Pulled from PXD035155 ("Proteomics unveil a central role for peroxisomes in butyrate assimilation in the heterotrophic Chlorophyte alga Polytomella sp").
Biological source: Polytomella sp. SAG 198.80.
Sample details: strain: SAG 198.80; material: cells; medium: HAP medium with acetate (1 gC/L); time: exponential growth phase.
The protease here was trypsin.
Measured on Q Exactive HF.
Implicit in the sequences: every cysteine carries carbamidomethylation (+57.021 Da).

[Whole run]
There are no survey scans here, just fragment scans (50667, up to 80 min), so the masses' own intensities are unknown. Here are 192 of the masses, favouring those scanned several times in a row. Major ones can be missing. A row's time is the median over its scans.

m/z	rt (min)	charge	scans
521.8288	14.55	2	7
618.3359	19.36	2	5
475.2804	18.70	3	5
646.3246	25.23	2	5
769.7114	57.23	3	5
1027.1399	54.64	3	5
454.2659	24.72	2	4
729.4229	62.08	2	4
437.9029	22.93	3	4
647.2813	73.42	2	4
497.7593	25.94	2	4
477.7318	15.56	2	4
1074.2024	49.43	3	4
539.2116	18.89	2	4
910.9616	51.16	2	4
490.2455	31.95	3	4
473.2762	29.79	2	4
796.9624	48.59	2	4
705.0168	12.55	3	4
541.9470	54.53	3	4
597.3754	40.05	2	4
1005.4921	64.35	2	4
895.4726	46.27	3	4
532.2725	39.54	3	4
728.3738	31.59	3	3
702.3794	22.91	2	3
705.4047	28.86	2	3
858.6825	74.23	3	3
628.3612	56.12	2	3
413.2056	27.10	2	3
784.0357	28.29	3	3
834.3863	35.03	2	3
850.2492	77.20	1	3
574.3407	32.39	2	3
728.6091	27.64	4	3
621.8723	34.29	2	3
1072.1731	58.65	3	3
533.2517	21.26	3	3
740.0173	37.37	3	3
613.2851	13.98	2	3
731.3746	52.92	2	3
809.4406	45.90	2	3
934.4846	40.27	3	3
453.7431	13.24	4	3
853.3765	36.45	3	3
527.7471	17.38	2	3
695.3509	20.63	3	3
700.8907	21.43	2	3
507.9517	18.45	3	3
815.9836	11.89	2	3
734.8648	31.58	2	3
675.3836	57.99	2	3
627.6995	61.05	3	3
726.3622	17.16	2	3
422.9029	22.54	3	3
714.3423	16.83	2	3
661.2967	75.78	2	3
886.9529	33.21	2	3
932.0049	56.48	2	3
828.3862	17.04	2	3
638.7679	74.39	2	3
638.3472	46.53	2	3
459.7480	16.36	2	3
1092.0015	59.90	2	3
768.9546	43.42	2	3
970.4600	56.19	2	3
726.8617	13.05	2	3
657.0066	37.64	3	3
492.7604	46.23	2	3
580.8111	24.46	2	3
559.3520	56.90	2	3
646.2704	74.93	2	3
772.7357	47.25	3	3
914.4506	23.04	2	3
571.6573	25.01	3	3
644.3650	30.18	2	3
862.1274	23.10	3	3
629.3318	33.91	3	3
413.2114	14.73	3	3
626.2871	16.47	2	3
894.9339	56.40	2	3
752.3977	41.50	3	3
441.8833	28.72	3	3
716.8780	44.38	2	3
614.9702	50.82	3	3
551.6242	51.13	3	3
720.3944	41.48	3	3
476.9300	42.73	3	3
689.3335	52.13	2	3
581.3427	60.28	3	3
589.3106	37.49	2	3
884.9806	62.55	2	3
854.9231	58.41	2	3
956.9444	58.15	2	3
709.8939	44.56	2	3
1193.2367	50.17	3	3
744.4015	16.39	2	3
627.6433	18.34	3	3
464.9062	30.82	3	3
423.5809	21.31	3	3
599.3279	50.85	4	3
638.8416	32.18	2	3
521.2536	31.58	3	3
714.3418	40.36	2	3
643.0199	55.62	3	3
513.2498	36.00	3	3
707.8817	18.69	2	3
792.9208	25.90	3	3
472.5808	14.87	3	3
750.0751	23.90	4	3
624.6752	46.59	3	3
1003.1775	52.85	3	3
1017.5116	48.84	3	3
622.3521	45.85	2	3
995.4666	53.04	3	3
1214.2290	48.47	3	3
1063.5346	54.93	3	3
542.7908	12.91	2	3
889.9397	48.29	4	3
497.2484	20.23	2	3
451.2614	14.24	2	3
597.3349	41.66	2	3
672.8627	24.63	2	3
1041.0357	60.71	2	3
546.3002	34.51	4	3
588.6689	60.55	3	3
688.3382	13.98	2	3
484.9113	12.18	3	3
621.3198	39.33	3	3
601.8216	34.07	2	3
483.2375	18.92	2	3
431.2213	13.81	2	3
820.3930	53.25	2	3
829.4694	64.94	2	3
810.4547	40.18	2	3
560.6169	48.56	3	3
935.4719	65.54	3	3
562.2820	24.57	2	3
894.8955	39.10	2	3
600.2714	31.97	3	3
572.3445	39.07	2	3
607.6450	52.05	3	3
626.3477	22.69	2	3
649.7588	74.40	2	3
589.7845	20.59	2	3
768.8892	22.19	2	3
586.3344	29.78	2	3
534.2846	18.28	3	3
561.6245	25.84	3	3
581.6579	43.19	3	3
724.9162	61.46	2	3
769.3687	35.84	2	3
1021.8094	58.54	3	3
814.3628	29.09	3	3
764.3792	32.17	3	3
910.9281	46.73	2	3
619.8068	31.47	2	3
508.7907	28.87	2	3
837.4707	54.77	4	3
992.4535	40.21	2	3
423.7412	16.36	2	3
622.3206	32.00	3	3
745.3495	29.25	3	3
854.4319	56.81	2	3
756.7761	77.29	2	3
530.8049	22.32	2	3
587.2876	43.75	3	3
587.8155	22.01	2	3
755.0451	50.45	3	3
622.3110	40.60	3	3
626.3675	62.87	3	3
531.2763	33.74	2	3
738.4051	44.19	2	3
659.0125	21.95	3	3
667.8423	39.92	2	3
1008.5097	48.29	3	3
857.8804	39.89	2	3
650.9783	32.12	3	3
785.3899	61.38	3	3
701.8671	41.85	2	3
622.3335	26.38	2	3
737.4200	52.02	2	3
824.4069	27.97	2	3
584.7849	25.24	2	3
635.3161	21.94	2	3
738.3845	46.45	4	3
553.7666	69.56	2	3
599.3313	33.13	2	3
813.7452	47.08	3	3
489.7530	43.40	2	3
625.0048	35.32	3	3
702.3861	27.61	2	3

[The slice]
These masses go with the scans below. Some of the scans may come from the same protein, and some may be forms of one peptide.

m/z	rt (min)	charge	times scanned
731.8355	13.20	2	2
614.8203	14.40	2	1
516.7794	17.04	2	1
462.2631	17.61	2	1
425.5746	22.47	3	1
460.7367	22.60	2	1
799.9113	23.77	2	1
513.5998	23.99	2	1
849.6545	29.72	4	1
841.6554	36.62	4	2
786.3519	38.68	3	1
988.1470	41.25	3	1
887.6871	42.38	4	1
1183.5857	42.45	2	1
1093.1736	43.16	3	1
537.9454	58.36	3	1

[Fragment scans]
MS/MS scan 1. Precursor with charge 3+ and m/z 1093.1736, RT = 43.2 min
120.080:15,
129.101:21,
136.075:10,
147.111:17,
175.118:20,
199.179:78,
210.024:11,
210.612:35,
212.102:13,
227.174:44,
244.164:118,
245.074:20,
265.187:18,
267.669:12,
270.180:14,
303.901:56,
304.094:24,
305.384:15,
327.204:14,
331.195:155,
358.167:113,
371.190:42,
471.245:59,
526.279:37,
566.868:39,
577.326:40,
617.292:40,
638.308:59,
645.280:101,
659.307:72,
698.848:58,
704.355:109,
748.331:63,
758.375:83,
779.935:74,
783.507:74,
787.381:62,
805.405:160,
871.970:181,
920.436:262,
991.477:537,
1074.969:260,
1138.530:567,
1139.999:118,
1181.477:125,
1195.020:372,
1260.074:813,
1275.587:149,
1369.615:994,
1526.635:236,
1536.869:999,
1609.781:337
Fragment matches: 1260.074 [y22²⁺], 1138.530 [y11], 991.477 [y10], 1195.020 [y21-NH3²⁺], 920.436 [y9], 1074.969 [y19²⁺], 805.405 [y8], 331.195 [y3], 1275.587 [y12], 244.164 [y2], 358.167 [internal KDN], 758.375 [b7], 199.179 [a2], 659.307 [b6], 638.308 [y12²⁺], 471.245 [b4], 227.174 [b2], 371.190 [internal LQE], 577.326 [y5], 304.094 [internal DMG], 129.101 [y1-H2O], 147.111 [y1], 120.080 [imm F], 270.180 [internal GVL]
Rank 1: ILEDMGVLQELKDNNECHFADNGGFVSPK selected as M+1 (prob. 85%) or other (prob. 15%)

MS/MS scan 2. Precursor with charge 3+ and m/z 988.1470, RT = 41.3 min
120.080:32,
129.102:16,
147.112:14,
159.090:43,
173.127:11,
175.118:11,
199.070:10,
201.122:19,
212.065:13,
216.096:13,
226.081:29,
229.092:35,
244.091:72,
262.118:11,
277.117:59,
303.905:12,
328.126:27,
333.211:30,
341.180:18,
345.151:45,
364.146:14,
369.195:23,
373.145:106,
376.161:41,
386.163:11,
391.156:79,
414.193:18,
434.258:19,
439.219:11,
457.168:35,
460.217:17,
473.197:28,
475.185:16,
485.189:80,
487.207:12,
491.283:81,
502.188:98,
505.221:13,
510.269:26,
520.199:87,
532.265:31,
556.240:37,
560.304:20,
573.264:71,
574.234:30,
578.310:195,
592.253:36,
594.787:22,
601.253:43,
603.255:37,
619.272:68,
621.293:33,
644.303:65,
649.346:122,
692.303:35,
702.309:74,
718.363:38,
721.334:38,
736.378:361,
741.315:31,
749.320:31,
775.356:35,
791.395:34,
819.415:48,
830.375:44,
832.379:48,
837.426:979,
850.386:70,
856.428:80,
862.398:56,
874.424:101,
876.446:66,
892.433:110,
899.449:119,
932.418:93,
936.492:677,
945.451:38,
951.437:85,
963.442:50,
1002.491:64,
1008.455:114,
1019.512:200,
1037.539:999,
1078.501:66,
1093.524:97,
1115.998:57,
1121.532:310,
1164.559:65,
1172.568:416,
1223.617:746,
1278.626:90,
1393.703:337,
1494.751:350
Fragment matches: 1037.539 [y11], 837.426 [y9], 1223.617 [y12], 936.492 [y10], 1172.568 [y23²⁺], 736.378 [y8], 578.310 [y6], 649.346 [y7], 373.145 [b3-H2O], 502.188 [b4-H2O], 520.199 [b4], 491.283 [y5], 391.156 [b3], 702.309 [b6-H2O], 244.091 [b2], 619.272 [b5], 277.117 [internal FE], 963.442 [b17²⁺], 819.415 [y9-H2O], 159.090 [imm W], 601.253 [b5-H2O], 718.363 [y8-H2O], 120.080 [imm F], 333.211 [y3], 226.081 [b2-H2O], 510.269 [y11-H2O²⁺], 560.304 [y6-H2O], 434.258 [y4], 201.122 [internal VT], 129.102 [y1-H2O], 147.112 [y1], 364.146 [internal TFD], 216.096 [a2], 262.118 [internal NF], 173.127 [internal VT-CO]
Rank 1: ENFEVTGATFDKETGLWTVTSASGTSVK (prob. 99%)

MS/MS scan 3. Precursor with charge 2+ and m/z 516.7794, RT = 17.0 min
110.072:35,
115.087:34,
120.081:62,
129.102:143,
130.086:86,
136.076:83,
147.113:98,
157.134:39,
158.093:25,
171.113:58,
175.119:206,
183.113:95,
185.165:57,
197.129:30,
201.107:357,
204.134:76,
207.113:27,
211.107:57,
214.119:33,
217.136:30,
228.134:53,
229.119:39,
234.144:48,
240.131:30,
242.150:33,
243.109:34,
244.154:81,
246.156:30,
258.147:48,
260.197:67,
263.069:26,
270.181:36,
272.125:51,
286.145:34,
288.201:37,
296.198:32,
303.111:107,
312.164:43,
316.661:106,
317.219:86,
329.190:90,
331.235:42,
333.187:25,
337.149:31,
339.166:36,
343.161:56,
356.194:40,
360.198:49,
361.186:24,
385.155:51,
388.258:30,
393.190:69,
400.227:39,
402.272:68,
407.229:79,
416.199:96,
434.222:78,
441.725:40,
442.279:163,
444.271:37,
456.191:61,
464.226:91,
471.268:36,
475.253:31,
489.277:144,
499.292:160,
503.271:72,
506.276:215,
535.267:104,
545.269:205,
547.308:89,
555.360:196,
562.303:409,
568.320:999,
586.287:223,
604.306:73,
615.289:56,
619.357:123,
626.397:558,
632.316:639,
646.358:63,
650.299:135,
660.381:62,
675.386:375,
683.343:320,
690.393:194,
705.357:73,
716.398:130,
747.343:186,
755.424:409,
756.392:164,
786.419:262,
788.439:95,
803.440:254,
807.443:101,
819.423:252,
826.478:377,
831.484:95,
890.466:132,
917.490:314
Fragment matches: 626.397 [y6-CH4SO], 826.478 [y8-CH4SO], 819.423 [y7], 506.276 [y4], 175.119 [y1], 555.360 [y5-CH4SO], 690.393 [y6], 442.279 [y4-CH4SO], 890.466 [y8], 619.357 [y5], 329.190 [y3-CH4SO], 393.190 [y3], 343.161 [b4], 115.087 [a2], 214.119 [b3], 158.093 [y1-NH3]
Rank 1: AAAEAILAM[Oxidation]R (prob. 90%)

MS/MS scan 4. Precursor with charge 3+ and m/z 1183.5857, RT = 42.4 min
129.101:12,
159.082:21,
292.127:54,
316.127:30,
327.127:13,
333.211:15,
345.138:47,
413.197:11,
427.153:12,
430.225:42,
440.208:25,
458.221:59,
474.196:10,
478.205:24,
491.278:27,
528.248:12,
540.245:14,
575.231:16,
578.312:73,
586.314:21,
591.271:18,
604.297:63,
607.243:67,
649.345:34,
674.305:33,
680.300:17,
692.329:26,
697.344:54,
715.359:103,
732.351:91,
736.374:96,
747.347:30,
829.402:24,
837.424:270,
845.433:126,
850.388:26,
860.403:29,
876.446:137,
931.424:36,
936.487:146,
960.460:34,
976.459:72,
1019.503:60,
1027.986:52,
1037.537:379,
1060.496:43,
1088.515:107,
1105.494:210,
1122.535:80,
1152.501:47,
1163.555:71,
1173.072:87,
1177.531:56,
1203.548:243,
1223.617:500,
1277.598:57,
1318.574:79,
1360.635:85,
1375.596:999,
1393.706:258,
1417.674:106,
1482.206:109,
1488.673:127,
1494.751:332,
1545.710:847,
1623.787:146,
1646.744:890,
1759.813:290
Fragment matches: no ion series assigned
Rank 1: unidentified

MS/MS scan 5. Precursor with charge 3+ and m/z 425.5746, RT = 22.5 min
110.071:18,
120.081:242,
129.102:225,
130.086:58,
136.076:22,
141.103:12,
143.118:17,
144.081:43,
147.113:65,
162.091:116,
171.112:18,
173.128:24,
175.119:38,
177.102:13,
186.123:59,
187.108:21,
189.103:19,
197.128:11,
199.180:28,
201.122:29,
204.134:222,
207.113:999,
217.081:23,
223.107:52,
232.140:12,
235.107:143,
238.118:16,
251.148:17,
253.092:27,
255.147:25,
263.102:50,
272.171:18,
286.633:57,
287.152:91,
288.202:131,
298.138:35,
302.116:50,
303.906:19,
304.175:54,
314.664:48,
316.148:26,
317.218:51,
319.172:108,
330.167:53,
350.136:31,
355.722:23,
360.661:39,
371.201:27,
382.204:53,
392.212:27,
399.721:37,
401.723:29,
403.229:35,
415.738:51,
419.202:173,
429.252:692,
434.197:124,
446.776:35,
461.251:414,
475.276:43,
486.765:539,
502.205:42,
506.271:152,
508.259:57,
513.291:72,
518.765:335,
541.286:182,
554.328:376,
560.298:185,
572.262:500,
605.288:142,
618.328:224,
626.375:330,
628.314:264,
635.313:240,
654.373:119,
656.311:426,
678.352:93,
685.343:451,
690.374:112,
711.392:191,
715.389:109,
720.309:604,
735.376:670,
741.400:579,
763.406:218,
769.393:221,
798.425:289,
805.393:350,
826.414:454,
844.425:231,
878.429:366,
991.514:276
Fragment matches: 878.429 [y7], 991.514 [y8], 120.081 [imm F], 635.313 [y5], 763.406 [y6], 506.271 [y4], 382.204 [y6²⁺], 175.119 [y1], 255.147 [y2-NH3], 171.112 [b2], 272.171 [y2], 143.118 [a2]
Rank 1: VALLDKESFPR (prob. 90%)

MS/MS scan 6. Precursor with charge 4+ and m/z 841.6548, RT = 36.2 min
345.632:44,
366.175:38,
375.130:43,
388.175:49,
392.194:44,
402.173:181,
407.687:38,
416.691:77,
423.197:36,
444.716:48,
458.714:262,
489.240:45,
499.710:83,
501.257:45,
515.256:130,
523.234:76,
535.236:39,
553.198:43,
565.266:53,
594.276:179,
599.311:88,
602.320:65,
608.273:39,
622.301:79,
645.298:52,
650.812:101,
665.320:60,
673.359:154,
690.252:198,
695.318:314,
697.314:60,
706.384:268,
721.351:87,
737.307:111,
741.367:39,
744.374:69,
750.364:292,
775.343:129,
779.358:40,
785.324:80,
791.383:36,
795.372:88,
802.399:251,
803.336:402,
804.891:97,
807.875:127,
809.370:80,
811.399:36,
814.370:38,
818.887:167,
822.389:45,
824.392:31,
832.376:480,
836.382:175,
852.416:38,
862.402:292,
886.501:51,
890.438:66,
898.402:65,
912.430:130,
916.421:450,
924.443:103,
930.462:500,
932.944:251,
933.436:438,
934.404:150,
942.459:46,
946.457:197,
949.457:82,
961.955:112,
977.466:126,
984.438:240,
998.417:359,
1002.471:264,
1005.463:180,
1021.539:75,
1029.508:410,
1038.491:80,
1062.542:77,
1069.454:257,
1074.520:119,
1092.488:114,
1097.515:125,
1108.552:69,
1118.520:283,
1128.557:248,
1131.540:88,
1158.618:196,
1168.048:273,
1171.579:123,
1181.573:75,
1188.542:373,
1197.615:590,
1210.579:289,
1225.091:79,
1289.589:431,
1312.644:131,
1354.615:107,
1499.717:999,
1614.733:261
Fragment matches: 1499.717 [b15], 832.376 [y8], 916.421 [b8], 1289.589 [y13], 1029.508 [b9], 803.336 [b7], 1188.542 [y12], 695.318 [y7], 750.364 [b15²⁺], 1118.520 [y23²⁺], 1168.048 [y24²⁺], 1002.471 [y10], 458.714 [b8²⁺], 1614.733 [y16], 932.944 [b18²⁺], 1128.557 [b10], 690.252 [b6], 402.173 [b7²⁺], 594.276 [y6], 818.887 [b16²⁺], 515.256 [b9²⁺], 775.343 [a7], 807.875 [y16²⁺], 1354.615 [b13-NH3], 924.443 [b18-NH3²⁺], 650.812 [b12²⁺], 785.324 [b7-H2O], 622.301 [b18³⁺], 416.691 [y8²⁺], 523.234 [y5], 1181.573 [b23²⁺], 890.438 [b26³⁺], 898.402 [b8-H2O], 645.298 [y13²⁺], 392.194 [y4], 345.632 [b6²⁺], 553.198 [b5], 741.367 [b15-H2O²⁺], 407.687 [y8-H2O²⁺], 366.175 [internal DHL], 814.370 [y8-H2O], 423.197 [internal GHID]
Rank 1: ANHDDHLIIVGDAAGHIDPLTGEGIHTAMMGGK (prob. 99%)

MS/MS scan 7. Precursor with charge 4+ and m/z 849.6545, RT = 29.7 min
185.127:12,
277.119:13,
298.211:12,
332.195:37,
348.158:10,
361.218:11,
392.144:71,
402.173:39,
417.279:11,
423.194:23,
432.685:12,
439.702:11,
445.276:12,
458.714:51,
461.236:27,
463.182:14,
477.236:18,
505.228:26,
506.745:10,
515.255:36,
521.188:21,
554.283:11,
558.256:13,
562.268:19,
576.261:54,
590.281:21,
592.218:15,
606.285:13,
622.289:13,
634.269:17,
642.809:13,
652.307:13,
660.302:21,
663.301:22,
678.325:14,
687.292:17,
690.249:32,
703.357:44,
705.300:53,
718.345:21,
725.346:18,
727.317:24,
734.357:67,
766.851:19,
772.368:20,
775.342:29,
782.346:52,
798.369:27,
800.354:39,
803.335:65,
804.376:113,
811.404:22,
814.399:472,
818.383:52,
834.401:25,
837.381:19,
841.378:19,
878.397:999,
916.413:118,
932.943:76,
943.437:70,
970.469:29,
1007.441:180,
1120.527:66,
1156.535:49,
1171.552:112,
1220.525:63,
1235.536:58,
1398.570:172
Relative to scan 6, the neutral mass is about 32.00 Da heavier. The peaks in common include that scan's b6, b7, b7²⁺, b8, b8²⁺, b9²⁺, b18²⁺ and b18³⁺. Shifted by that mass, divided by the ion's charge: scan 6's y7 to 727.317, y8²⁺ to 432.685, y12 to 1220.525.
Fragment matches: 916.413 [b8], 932.943 [b18²⁺], 803.335 [b7], 1220.525 [y12], 458.714 [b8²⁺], 1156.535 [y12-CH4SO], 402.173 [b7²⁺], 515.255 [b9²⁺], 690.249 [b6], 775.342 [a7], 970.469 [y10-CH4SO], 727.317 [y7], 622.289 [b18³⁺], 432.685 [y8²⁺], 506.745 [b9-NH3²⁺]
Rank 1: ANHDDHLIIVGDAAGHIDPLTGEGIHTAM[Oxidation]M[Oxidation]GGK (prob. 90%)

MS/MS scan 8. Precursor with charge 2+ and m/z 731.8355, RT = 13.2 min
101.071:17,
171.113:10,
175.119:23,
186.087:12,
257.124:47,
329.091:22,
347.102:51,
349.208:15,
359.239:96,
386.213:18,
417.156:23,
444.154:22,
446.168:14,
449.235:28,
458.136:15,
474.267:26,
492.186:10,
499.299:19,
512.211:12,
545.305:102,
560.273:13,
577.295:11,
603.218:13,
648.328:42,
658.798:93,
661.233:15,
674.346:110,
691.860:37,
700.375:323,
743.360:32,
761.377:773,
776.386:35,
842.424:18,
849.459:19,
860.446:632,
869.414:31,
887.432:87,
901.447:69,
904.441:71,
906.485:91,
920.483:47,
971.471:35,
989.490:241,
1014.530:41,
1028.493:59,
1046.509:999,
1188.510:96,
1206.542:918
Fragment matches: 1046.509 [y10], 1206.542 [y11], 761.377 [y7], 860.446 [y8], 989.490 [y9], 674.346 [y6], 545.305 [y5], 359.239 [y3], 658.798 [y12-H2O²⁺], 1028.493 [y10-H2O], 347.102 [internal CGE], 257.124 [b3], 971.471 [y9-H2O], 743.360 [y7-H2O], 474.267 [y4], 175.119 [y1], 417.156 [b4], 329.091 [internal CGE-H2O], 101.071 [a2], 603.218 [b6], 186.087 [internal GQ]
Rank 1: AGQCGEVSEADLAR (prob. 99%)
Likely also present: GLDCIQQAQSGTGK [z=2] - 171.113 [b2], 446.168 [b4], 449.235 [y5], 577.295 [y6], 648.328 [y7], 776.386 [y8]

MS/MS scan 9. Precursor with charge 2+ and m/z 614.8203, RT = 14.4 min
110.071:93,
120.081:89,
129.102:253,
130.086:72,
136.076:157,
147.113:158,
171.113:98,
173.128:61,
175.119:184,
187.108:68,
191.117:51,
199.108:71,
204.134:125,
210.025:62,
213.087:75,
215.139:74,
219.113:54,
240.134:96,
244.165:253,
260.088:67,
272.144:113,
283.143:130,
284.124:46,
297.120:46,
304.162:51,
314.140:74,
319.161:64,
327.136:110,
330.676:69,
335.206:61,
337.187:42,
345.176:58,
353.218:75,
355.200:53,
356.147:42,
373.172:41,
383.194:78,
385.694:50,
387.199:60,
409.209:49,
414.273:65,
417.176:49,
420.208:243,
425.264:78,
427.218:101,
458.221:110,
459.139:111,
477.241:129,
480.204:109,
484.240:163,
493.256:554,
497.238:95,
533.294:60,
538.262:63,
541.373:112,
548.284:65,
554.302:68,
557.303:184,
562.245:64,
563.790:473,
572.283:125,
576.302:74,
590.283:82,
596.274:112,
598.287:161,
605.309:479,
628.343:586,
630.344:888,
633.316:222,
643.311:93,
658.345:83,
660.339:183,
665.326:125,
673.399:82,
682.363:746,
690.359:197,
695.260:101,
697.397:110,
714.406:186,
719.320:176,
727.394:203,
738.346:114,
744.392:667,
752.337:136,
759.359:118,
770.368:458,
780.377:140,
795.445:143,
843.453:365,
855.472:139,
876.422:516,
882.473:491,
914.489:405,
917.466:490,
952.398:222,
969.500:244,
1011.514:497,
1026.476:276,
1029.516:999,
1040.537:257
Fragment matches: 876.422 [y9], 129.102 [y1-H2O], 690.359 [y7], 147.113 [y1], 240.134 [b2], 353.218 [b3], 130.086 [y1-NH3], 548.284 [y5], 335.206 [b3-H2O]
Rank 1: [Gln->pyro-Glu]-QKLGEAAACAVK (prob. 60%) or other (prob. 40%)

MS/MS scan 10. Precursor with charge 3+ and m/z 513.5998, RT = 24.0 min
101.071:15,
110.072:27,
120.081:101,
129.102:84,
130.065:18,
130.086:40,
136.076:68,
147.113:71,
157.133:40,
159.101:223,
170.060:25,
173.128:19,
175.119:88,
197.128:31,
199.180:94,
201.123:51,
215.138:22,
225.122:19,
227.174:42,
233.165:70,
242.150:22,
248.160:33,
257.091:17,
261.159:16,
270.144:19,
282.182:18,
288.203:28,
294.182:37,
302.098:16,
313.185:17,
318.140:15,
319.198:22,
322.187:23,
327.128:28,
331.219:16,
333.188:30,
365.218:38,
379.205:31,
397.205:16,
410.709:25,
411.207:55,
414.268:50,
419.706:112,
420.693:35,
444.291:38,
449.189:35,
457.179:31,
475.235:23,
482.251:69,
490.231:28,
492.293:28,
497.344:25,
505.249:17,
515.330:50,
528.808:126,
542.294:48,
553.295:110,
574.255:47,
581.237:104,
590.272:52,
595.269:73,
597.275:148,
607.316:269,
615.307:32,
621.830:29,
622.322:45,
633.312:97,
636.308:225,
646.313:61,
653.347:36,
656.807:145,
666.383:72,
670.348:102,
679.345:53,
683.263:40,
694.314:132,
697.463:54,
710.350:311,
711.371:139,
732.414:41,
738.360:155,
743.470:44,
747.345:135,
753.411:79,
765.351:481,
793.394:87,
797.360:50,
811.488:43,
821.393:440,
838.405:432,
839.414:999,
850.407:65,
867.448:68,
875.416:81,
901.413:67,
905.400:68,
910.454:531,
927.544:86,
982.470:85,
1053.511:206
Fragment matches: 1053.511 [y11], 656.807 [y13²⁺], 694.314 [b6], 199.180 [a2], 982.470 [y10], 129.102 [y1-H2O], 147.113 [y1], 905.400 [b9-H2O], 414.268 [y4-H2O], 227.174 [b2], 130.086 [y1-NH3], 248.160 [y2], 319.198 [y3]
Rank 1: ILVCADGATSPLATK, carrying a sodium ion in place of a proton (+21.982 Da) at an undetermined site (prob. 40%) or other (prob. 60%)

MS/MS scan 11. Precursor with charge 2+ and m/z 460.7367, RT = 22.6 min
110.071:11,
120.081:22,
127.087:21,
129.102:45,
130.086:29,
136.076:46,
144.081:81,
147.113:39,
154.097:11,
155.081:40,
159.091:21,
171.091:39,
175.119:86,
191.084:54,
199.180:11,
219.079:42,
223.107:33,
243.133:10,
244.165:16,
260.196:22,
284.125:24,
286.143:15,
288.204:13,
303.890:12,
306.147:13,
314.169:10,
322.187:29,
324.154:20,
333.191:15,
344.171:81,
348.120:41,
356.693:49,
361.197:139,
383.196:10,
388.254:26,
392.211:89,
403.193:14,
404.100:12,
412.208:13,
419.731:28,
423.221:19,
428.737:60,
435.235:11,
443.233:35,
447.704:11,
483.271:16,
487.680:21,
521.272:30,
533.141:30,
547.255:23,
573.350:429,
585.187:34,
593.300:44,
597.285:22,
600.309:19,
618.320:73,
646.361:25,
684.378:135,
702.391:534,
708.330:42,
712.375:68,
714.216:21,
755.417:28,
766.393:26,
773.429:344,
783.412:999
Fragment matches: 702.391 [y5], 573.350 [y4], 773.429 [y6], 361.197 [y2], 684.378 [y5-H2O], 175.119 [y1], 344.171 [y2-NH3], 428.737 [precursor-CH4SO²⁺], 191.084 [a2], 219.079 [b2], 348.120 [b3], 155.081 [b2-CH4SO], 755.417 [y6-H2O], 284.125 [b3-CH4SO], 159.091 [imm W], 243.133 [internal EL], 314.169 [internal AEL]
Rank 1: M[Oxidation]AELVWR (prob. 99%)

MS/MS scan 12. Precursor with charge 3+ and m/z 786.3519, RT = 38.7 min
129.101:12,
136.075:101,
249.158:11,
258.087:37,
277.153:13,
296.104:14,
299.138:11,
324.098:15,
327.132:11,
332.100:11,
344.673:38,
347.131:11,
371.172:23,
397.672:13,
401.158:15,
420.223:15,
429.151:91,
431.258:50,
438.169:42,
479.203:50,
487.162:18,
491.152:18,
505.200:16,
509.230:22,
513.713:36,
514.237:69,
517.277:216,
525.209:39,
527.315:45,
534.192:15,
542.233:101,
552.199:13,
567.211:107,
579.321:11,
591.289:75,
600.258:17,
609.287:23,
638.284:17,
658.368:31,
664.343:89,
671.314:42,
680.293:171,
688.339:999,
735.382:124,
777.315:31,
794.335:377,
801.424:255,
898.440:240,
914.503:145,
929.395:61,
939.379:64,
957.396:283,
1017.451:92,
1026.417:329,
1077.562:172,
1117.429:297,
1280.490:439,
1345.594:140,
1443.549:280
Fragment matches: 688.339 [y6], 1280.490 [b10], 794.335 [b7], 1117.429 [b9], 957.396 [b8], 1443.549 [b11], 801.424 [y7], 1077.562 [y9], 680.293 [b6], 914.503 [y8], 567.211 [b5], 542.233 [internal PCGNI], 136.075 [imm Y], 429.151 [internal PCGN], 591.289 [y5], 939.379 [b8-H2O], 431.258 [y4], 479.203 [b8²⁺], 438.169 [b4], 671.314 [y6-NH3], 344.673 [y6²⁺], 258.087 [internal PC], 777.315 [b7-NH3], 371.172 [internal IPC], 487.162 [internal YCY], 324.098 [internal YC], 296.104 [internal YC-CO], 397.672 [b7²⁺], 277.153 [internal YL], 129.101 [y1-H2O], 332.100 [internal CGN], 249.158 [internal YL-CO], 327.132 [internal YY], 299.138 [internal YY-CO]
Rank 1: HANDELNYCYYLIPCGNIK (prob. 99%)
Likely also present: KLEGVTCNDAEGALYAFPCIK [z=3] - 420.223 [y3], 517.277 [y4], 527.315 [b5], 664.343 [y5], 735.382 [y6], 898.440 [y7], 1345.594 [b13]

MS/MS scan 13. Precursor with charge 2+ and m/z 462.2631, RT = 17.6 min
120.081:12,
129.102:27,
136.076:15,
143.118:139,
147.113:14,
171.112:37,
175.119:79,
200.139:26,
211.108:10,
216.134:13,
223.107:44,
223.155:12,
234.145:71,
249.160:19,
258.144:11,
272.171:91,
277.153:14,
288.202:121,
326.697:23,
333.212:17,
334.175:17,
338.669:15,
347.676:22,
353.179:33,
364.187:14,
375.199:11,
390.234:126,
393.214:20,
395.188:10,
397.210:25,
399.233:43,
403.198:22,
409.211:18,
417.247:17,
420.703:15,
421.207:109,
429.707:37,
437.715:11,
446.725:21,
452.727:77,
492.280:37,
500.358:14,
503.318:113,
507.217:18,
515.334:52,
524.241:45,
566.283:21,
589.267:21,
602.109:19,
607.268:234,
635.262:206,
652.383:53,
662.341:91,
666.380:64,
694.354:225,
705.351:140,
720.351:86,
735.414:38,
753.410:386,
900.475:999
Fragment matches: 753.410 [y7], 143.118 [a2], 390.234 [y4], 503.318 [y5], 421.207 [b4], 234.145 [y2], 666.380 [y6], 171.112 [b2], 129.102 [y1-H2O], 403.198 [b4-H2O], 393.214 [a4], 334.175 [internal YIG], 333.212 [y3], 136.076 [imm Y], 364.187 [internal ISY], 147.113 [y1], 216.134 [y2-H2O], 258.144 [b3]
Rank 1: GISYIGVSK (prob. 99%)

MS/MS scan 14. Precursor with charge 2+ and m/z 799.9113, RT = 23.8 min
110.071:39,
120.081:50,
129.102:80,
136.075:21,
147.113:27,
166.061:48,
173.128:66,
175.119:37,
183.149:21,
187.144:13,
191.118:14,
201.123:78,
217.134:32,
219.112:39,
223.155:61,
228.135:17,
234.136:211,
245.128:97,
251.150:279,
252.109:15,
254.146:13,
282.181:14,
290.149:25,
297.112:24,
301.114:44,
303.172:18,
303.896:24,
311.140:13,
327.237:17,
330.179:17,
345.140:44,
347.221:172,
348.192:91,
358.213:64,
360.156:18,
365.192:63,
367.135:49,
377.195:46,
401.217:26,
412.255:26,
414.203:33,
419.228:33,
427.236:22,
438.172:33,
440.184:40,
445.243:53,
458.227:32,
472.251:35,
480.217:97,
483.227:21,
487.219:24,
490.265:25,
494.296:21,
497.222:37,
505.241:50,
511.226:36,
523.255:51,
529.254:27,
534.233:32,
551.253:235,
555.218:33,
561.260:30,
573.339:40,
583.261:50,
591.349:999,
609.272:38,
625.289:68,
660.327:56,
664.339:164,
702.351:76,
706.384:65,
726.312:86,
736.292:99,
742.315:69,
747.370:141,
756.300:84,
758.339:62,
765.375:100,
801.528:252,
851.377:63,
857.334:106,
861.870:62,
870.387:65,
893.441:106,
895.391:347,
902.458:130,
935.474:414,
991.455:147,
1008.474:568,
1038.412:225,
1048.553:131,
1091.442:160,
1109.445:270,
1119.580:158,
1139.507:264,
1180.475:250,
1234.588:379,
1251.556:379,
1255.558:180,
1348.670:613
Fragment matches: 591.349 [y5], 1348.670 [y12], 1008.474 [b9], 935.474 [y8], 1234.588 [b11-H2O], 251.150 [b2], 551.253 [b5], 664.339 [b6], 991.455 [b9-NH3], 747.370 [b7-H2O], 1048.553 [y9], 893.441 [b8], 480.217 [b4], 245.128 [internal PF], 348.192 [internal FIS], 129.102 [y1-H2O], 201.123 [internal IS], 173.128 [internal IS-CO], 706.384 [y6], 358.213 [internal PFI], 365.192 [b3], 223.155 [a2], 445.243 [internal PFIS], 120.081 [imm F], 367.135 [internal HND], 301.114 [internal NDA], 345.140 [internal TQD], 573.339 [y5-H2O], 110.071 [imm H], 438.172 [internal HNDA], 534.233 [b5-NH3], 458.227 [internal LTQD], 217.134 [internal PF-CO], 147.113 [y1], 494.296 [y4], 360.156 [internal DPF], 330.179 [internal FIS-H2O], 252.109 [internal HN]
Rank 1: LHNDALTQDPFISK (prob. 99%)

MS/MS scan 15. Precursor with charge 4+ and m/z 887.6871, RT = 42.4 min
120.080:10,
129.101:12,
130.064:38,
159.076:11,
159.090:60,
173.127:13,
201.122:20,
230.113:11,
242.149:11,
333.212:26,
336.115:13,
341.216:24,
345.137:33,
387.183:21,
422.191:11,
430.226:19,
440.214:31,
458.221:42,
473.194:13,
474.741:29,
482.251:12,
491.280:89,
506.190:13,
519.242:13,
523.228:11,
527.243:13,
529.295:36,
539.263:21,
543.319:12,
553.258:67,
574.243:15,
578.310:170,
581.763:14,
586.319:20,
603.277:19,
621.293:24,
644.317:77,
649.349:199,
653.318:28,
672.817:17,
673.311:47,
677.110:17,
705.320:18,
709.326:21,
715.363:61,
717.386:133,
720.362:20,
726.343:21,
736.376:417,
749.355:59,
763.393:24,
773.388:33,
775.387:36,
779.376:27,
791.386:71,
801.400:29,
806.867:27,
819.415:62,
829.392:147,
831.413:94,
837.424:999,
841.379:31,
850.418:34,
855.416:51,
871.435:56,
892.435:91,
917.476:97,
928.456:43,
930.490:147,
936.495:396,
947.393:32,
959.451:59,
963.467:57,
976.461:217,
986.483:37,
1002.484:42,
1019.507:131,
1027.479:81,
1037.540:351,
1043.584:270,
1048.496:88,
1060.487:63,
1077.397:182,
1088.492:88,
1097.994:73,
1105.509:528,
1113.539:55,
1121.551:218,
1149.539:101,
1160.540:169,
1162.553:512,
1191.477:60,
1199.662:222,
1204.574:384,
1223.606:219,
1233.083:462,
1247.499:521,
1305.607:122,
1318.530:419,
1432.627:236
Relative to scan 2, this peptide measures about 585.30 Da heavier. The peaks in common include that scan's y5, y6, y7, y8, y9, y10, y11 and y12. Shifted by that mass: that scan's b2 to 829.392 (b8 here), b3 to 976.461 (b9 here), b4 to 1105.509 (b10 here), b5 to 1204.574 (b11 here).
Fragment matches: 837.424 [y9], 1105.509 [b10], 736.376 [y8], 936.495 [y10], 1204.574 [b11], 1037.540 [y11], 1223.606 [y12], 976.461 [b9], 649.349 [y7], 578.310 [y6], 829.392 [b8], 1305.607 [b12], 491.280 [y5], 1088.492 [b10-NH3], 1027.479 [b19²⁺], 644.317 [b12-H2O²⁺], 1097.994 [b21-NH3²⁺], 553.258 [b10²⁺], 819.415 [y9-H2O], 715.363 [b7], 159.090 [imm W], 959.451 [b9-NH3], 1113.539 [y22-NH3²⁺], 673.311 [b13-NH3²⁺], 458.221 [b5], 345.137 [b4], 440.214 [b5-H2O], 801.400 [a8], 653.318 [b12²⁺], 333.212 [y3], 387.183 [internal EVTG], 586.319 [b6], 201.122 [internal VT], 430.226 [a5], 672.817 [b13-H2O²⁺], 173.127 [internal VT-CO], 129.101 [y1-H2O], 230.113 [b3], 159.076 [b2], 120.080 [imm F]
Rank 1: TGADLKENFEVTGATFDKETGLWTVTSASGTSVK (prob. 99%)

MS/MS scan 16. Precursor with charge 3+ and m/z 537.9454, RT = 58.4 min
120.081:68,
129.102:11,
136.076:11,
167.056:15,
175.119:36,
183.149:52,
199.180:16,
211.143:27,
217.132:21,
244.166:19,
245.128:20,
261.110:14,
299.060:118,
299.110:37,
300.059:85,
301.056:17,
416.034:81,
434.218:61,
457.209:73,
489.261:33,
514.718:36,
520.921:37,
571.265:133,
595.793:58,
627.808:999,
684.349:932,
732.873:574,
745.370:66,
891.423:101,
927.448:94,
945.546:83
Fragment matches: 627.808 [y11²⁺], 684.349 [y12²⁺], 732.873 [y13²⁺], 571.265 [y10²⁺], 891.423 [y8], 120.081 [imm F], 434.218 [y3], 183.149 [internal PI-CO], 175.119 [y1], 514.718 [y9²⁺], 211.143 [internal PI], 217.132 [a2], 245.128 [b2]
Rank 1: FPILLDAVASEMQR and a sodium ion in place of a proton (+21.982 Da), position not fixed by the fragments (prob. 90%)

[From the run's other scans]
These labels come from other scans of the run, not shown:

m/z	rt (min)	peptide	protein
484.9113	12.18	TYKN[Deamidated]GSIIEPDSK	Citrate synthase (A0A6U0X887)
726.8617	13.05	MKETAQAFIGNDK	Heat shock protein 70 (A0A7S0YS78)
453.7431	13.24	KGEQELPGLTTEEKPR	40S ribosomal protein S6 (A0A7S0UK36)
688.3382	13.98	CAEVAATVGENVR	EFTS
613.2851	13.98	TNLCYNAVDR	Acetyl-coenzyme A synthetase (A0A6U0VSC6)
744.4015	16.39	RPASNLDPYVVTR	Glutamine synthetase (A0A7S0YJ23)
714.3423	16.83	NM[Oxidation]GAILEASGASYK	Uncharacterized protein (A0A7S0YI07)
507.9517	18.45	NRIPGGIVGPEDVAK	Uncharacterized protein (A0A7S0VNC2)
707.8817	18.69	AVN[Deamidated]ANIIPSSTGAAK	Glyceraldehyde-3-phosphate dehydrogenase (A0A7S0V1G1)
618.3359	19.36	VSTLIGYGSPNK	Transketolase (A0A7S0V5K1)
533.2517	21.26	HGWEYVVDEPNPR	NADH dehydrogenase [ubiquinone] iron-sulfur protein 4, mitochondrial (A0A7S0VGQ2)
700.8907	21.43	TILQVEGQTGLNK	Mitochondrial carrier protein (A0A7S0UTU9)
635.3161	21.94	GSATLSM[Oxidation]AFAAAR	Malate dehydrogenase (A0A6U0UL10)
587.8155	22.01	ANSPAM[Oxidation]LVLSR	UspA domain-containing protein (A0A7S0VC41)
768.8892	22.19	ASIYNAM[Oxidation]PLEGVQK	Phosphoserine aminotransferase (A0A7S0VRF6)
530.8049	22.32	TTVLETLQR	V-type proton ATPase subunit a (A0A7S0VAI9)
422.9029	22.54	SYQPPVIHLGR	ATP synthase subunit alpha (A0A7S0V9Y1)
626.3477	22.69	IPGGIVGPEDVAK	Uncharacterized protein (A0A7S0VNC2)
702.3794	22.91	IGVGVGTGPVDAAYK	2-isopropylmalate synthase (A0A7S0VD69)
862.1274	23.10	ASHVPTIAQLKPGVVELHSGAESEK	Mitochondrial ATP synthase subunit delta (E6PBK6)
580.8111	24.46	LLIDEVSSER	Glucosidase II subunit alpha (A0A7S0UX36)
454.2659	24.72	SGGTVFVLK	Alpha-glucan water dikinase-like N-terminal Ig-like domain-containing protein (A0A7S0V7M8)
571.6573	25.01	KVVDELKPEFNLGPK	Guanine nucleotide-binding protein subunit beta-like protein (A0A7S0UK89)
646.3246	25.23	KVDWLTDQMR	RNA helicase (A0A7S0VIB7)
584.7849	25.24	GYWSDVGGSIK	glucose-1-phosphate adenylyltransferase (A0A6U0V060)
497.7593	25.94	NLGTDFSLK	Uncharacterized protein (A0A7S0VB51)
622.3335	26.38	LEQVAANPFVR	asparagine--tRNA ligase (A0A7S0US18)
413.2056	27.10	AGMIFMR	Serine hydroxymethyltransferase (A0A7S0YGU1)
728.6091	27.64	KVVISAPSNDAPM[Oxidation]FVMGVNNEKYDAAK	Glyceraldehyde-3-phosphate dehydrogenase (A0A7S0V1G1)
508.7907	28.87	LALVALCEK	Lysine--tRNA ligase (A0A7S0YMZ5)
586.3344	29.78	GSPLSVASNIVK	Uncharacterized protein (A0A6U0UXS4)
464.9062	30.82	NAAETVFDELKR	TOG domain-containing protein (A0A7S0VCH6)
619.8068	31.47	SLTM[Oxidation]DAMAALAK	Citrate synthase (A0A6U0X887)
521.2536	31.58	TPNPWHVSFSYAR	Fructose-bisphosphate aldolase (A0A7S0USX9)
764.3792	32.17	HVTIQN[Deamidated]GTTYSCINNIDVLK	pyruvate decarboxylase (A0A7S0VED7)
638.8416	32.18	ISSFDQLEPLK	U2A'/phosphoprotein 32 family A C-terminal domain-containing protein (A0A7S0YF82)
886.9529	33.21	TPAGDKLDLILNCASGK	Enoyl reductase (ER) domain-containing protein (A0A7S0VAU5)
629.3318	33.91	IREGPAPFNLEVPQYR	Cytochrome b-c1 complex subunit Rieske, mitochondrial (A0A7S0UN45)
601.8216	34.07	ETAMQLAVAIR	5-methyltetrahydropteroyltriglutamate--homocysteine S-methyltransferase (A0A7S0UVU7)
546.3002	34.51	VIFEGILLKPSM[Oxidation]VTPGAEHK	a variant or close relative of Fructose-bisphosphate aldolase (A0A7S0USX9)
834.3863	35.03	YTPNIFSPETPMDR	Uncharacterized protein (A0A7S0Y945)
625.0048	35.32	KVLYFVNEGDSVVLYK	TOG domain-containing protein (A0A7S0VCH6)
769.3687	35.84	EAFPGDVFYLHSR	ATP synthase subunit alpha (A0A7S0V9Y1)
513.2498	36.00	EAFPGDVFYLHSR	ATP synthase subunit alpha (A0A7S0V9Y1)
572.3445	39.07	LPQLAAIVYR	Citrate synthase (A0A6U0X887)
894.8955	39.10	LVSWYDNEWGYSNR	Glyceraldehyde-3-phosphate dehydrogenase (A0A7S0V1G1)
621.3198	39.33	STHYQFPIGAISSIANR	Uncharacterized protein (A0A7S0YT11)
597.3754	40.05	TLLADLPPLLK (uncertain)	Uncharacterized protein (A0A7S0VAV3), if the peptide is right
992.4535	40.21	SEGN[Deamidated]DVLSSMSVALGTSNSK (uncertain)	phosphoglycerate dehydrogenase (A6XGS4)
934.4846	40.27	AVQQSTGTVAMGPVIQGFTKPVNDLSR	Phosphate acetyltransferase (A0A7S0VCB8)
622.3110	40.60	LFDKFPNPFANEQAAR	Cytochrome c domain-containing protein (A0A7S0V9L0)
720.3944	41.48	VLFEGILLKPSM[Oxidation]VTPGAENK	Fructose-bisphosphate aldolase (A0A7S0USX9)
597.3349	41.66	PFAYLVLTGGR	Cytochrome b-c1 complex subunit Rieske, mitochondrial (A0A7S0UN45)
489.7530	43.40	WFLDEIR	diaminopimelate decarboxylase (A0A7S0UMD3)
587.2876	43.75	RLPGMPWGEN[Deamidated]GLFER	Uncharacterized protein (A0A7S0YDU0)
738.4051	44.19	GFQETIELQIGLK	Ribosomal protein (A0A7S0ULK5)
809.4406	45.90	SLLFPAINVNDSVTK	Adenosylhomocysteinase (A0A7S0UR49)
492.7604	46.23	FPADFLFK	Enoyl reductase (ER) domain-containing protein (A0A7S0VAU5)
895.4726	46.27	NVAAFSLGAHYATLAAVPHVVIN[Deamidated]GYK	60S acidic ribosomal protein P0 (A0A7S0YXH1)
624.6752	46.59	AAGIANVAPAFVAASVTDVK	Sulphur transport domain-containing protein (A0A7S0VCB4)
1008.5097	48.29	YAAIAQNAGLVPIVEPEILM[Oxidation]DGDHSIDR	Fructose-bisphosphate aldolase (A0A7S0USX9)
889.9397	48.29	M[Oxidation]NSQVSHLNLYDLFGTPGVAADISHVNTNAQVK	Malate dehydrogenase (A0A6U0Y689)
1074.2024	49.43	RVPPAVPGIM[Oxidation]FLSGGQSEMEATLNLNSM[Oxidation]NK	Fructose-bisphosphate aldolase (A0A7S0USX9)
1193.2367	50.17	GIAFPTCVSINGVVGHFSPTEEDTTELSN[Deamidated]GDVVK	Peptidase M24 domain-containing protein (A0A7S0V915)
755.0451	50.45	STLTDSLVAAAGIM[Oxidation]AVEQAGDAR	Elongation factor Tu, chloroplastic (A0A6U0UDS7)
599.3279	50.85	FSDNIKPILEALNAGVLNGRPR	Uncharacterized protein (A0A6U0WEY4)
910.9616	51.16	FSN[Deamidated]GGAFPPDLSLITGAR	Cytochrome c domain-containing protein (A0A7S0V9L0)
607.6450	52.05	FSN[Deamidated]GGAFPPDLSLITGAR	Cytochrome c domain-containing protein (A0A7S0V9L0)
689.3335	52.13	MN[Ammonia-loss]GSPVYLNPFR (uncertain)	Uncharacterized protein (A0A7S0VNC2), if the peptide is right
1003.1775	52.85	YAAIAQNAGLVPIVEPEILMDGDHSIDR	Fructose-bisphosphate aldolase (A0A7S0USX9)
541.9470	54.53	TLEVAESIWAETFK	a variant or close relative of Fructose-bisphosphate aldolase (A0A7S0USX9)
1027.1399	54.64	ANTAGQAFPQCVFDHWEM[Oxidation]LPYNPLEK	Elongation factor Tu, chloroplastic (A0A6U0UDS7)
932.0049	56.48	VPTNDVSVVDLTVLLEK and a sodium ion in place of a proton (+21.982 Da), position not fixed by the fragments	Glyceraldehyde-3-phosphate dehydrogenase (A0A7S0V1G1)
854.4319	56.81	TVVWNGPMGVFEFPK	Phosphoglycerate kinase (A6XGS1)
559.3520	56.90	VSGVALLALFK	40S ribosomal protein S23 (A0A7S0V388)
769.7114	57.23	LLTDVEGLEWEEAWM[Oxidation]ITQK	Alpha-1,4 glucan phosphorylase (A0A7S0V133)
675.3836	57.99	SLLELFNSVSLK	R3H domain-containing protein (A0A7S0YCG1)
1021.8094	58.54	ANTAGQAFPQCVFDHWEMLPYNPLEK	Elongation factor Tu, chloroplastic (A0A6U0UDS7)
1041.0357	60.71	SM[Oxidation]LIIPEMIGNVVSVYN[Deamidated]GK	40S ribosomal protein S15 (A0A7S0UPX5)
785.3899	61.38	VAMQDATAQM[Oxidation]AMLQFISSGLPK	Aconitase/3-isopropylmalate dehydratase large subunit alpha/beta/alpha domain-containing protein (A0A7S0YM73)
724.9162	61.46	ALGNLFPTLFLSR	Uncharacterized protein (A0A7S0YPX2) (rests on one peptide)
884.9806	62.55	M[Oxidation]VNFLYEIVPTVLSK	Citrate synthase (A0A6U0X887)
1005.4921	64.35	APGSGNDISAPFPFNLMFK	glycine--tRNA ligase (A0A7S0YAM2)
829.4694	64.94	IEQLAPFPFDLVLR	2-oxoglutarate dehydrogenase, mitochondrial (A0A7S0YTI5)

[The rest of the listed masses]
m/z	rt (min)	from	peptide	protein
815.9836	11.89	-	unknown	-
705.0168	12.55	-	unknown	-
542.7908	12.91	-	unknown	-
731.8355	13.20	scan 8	AGQCGEVSEADLAR	FAD-binding domain-containing protein (A0A7S0UUD0)
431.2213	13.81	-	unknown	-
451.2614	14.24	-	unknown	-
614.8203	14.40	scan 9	[Gln->pyro-Glu]-QKLGEAAACAVK (uncertain)	FAD-binding domain-containing protein (A0A7S0UUD0), if the peptide is right
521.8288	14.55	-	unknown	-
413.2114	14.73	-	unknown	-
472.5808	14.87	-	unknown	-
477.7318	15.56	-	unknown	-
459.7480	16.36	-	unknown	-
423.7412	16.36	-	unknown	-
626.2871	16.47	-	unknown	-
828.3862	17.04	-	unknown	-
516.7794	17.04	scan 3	AAAEAILAM[Oxidation]R	FAD-binding domain-containing protein (A0A7S0UUD0)
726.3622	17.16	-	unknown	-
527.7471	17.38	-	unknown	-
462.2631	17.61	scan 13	GISYIGVSK	FAD-binding domain-containing protein (A0A7S0UUD0)
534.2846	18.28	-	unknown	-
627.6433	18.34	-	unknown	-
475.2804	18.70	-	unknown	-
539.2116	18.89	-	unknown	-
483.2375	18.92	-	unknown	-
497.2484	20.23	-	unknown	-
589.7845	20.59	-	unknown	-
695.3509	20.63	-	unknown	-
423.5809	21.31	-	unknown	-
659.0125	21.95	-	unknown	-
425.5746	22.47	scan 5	VALLDKESFPR	FAD-binding domain-containing protein (A0A7S0UUD0)
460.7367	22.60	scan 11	M[Oxidation]AELVWR	FAD-binding domain-containing protein (A0A7S0UUD0)
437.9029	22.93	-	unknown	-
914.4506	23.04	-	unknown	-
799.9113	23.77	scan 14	LHNDALTQDPFISK	FAD-binding domain-containing protein (A0A7S0UUD0)
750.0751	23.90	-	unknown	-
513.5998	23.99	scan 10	ILVCADGATSPLATK with a sodium ion in place of a proton (+21.982 Da); the site is not settled (only a guess)	FAD-binding domain-containing protein (A0A7S0UUD0), if the peptide is right
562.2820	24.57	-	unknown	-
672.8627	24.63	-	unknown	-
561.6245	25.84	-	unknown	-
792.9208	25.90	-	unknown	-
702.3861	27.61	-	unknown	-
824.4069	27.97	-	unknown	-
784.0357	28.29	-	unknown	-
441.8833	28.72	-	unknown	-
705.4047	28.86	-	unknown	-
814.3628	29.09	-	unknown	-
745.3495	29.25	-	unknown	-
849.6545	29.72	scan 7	ANHDDHLIIVGDAAGHIDPLTGEGIHTAM[Oxidation]M[Oxidation]GGK	FAD-binding domain-containing protein (A0A7S0UUD0)
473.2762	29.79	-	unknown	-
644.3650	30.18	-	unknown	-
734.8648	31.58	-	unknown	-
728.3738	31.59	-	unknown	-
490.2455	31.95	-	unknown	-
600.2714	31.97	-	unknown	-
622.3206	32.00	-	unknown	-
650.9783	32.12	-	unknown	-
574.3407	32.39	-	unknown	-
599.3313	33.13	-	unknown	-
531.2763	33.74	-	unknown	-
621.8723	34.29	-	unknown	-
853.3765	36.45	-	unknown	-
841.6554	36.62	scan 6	ANHDDHLIIVGDAAGHIDPLTGEGIHTAMMGGK	FAD-binding domain-containing protein (A0A7S0UUD0)
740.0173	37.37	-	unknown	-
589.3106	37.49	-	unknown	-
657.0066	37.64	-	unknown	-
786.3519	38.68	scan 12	HANDELNYCYYLIPCGNIK	FAD-binding domain-containing protein (A0A7S0UUD0)
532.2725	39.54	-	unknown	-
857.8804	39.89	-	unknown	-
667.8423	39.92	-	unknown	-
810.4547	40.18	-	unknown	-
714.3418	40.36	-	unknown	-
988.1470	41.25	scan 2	ENFEVTGATFDKETGLWTVTSASGTSVK	FAD-binding domain-containing protein (A0A7S0UUD0)
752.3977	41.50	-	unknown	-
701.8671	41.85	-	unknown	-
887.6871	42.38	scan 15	TGADLKENFEVTGATFDKETGLWTVTSASGTSVK	FAD-binding domain-containing protein (A0A7S0UUD0)
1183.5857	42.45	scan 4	unknown	-
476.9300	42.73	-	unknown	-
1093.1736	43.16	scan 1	ILEDMGVLQELKDNNECHFADNGGFVSPK selected as M+1	FAD-binding domain-containing protein (A0A7S0UUD0)
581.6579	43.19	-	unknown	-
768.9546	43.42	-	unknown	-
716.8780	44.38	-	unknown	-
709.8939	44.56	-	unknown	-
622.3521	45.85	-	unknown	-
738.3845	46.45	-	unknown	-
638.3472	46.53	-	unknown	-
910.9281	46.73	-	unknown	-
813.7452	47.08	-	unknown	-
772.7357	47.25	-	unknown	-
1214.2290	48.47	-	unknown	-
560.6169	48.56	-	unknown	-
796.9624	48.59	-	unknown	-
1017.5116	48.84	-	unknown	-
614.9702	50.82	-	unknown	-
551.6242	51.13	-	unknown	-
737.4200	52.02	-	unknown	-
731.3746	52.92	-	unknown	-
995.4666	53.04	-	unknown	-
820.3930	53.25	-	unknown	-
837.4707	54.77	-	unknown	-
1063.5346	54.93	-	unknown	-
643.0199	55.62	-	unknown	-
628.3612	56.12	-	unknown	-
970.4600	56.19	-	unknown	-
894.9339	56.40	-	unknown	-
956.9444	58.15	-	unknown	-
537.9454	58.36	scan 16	FPILLDAVASEMQR, carrying a sodium ion in place of a proton (+21.982 Da) at an undetermined site	FAD-binding domain-containing protein (A0A7S0UUD0)
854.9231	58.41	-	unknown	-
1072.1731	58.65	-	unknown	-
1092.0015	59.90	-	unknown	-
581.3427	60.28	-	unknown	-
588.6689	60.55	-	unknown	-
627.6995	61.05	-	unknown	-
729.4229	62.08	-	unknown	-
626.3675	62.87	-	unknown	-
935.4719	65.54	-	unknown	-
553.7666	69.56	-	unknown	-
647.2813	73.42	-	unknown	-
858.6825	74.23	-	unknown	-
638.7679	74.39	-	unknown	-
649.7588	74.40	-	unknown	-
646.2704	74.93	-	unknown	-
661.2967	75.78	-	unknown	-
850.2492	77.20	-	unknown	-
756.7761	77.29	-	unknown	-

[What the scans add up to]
- Scans 1, 2, 3, 5, 6, 7, 8, 11, 12, 13, 14, 15 and 16: 12 peptides of FAD-binding domain-containing protein (PPAR00522_LOCUS5801, A0A7S0UUD0, Polytomella parva). These scans cover residues 88-98, 113-150, 177-210, 273-319, 344-386 and 417-437 of its 498 residues. Scans 9 and 10 may belong here too.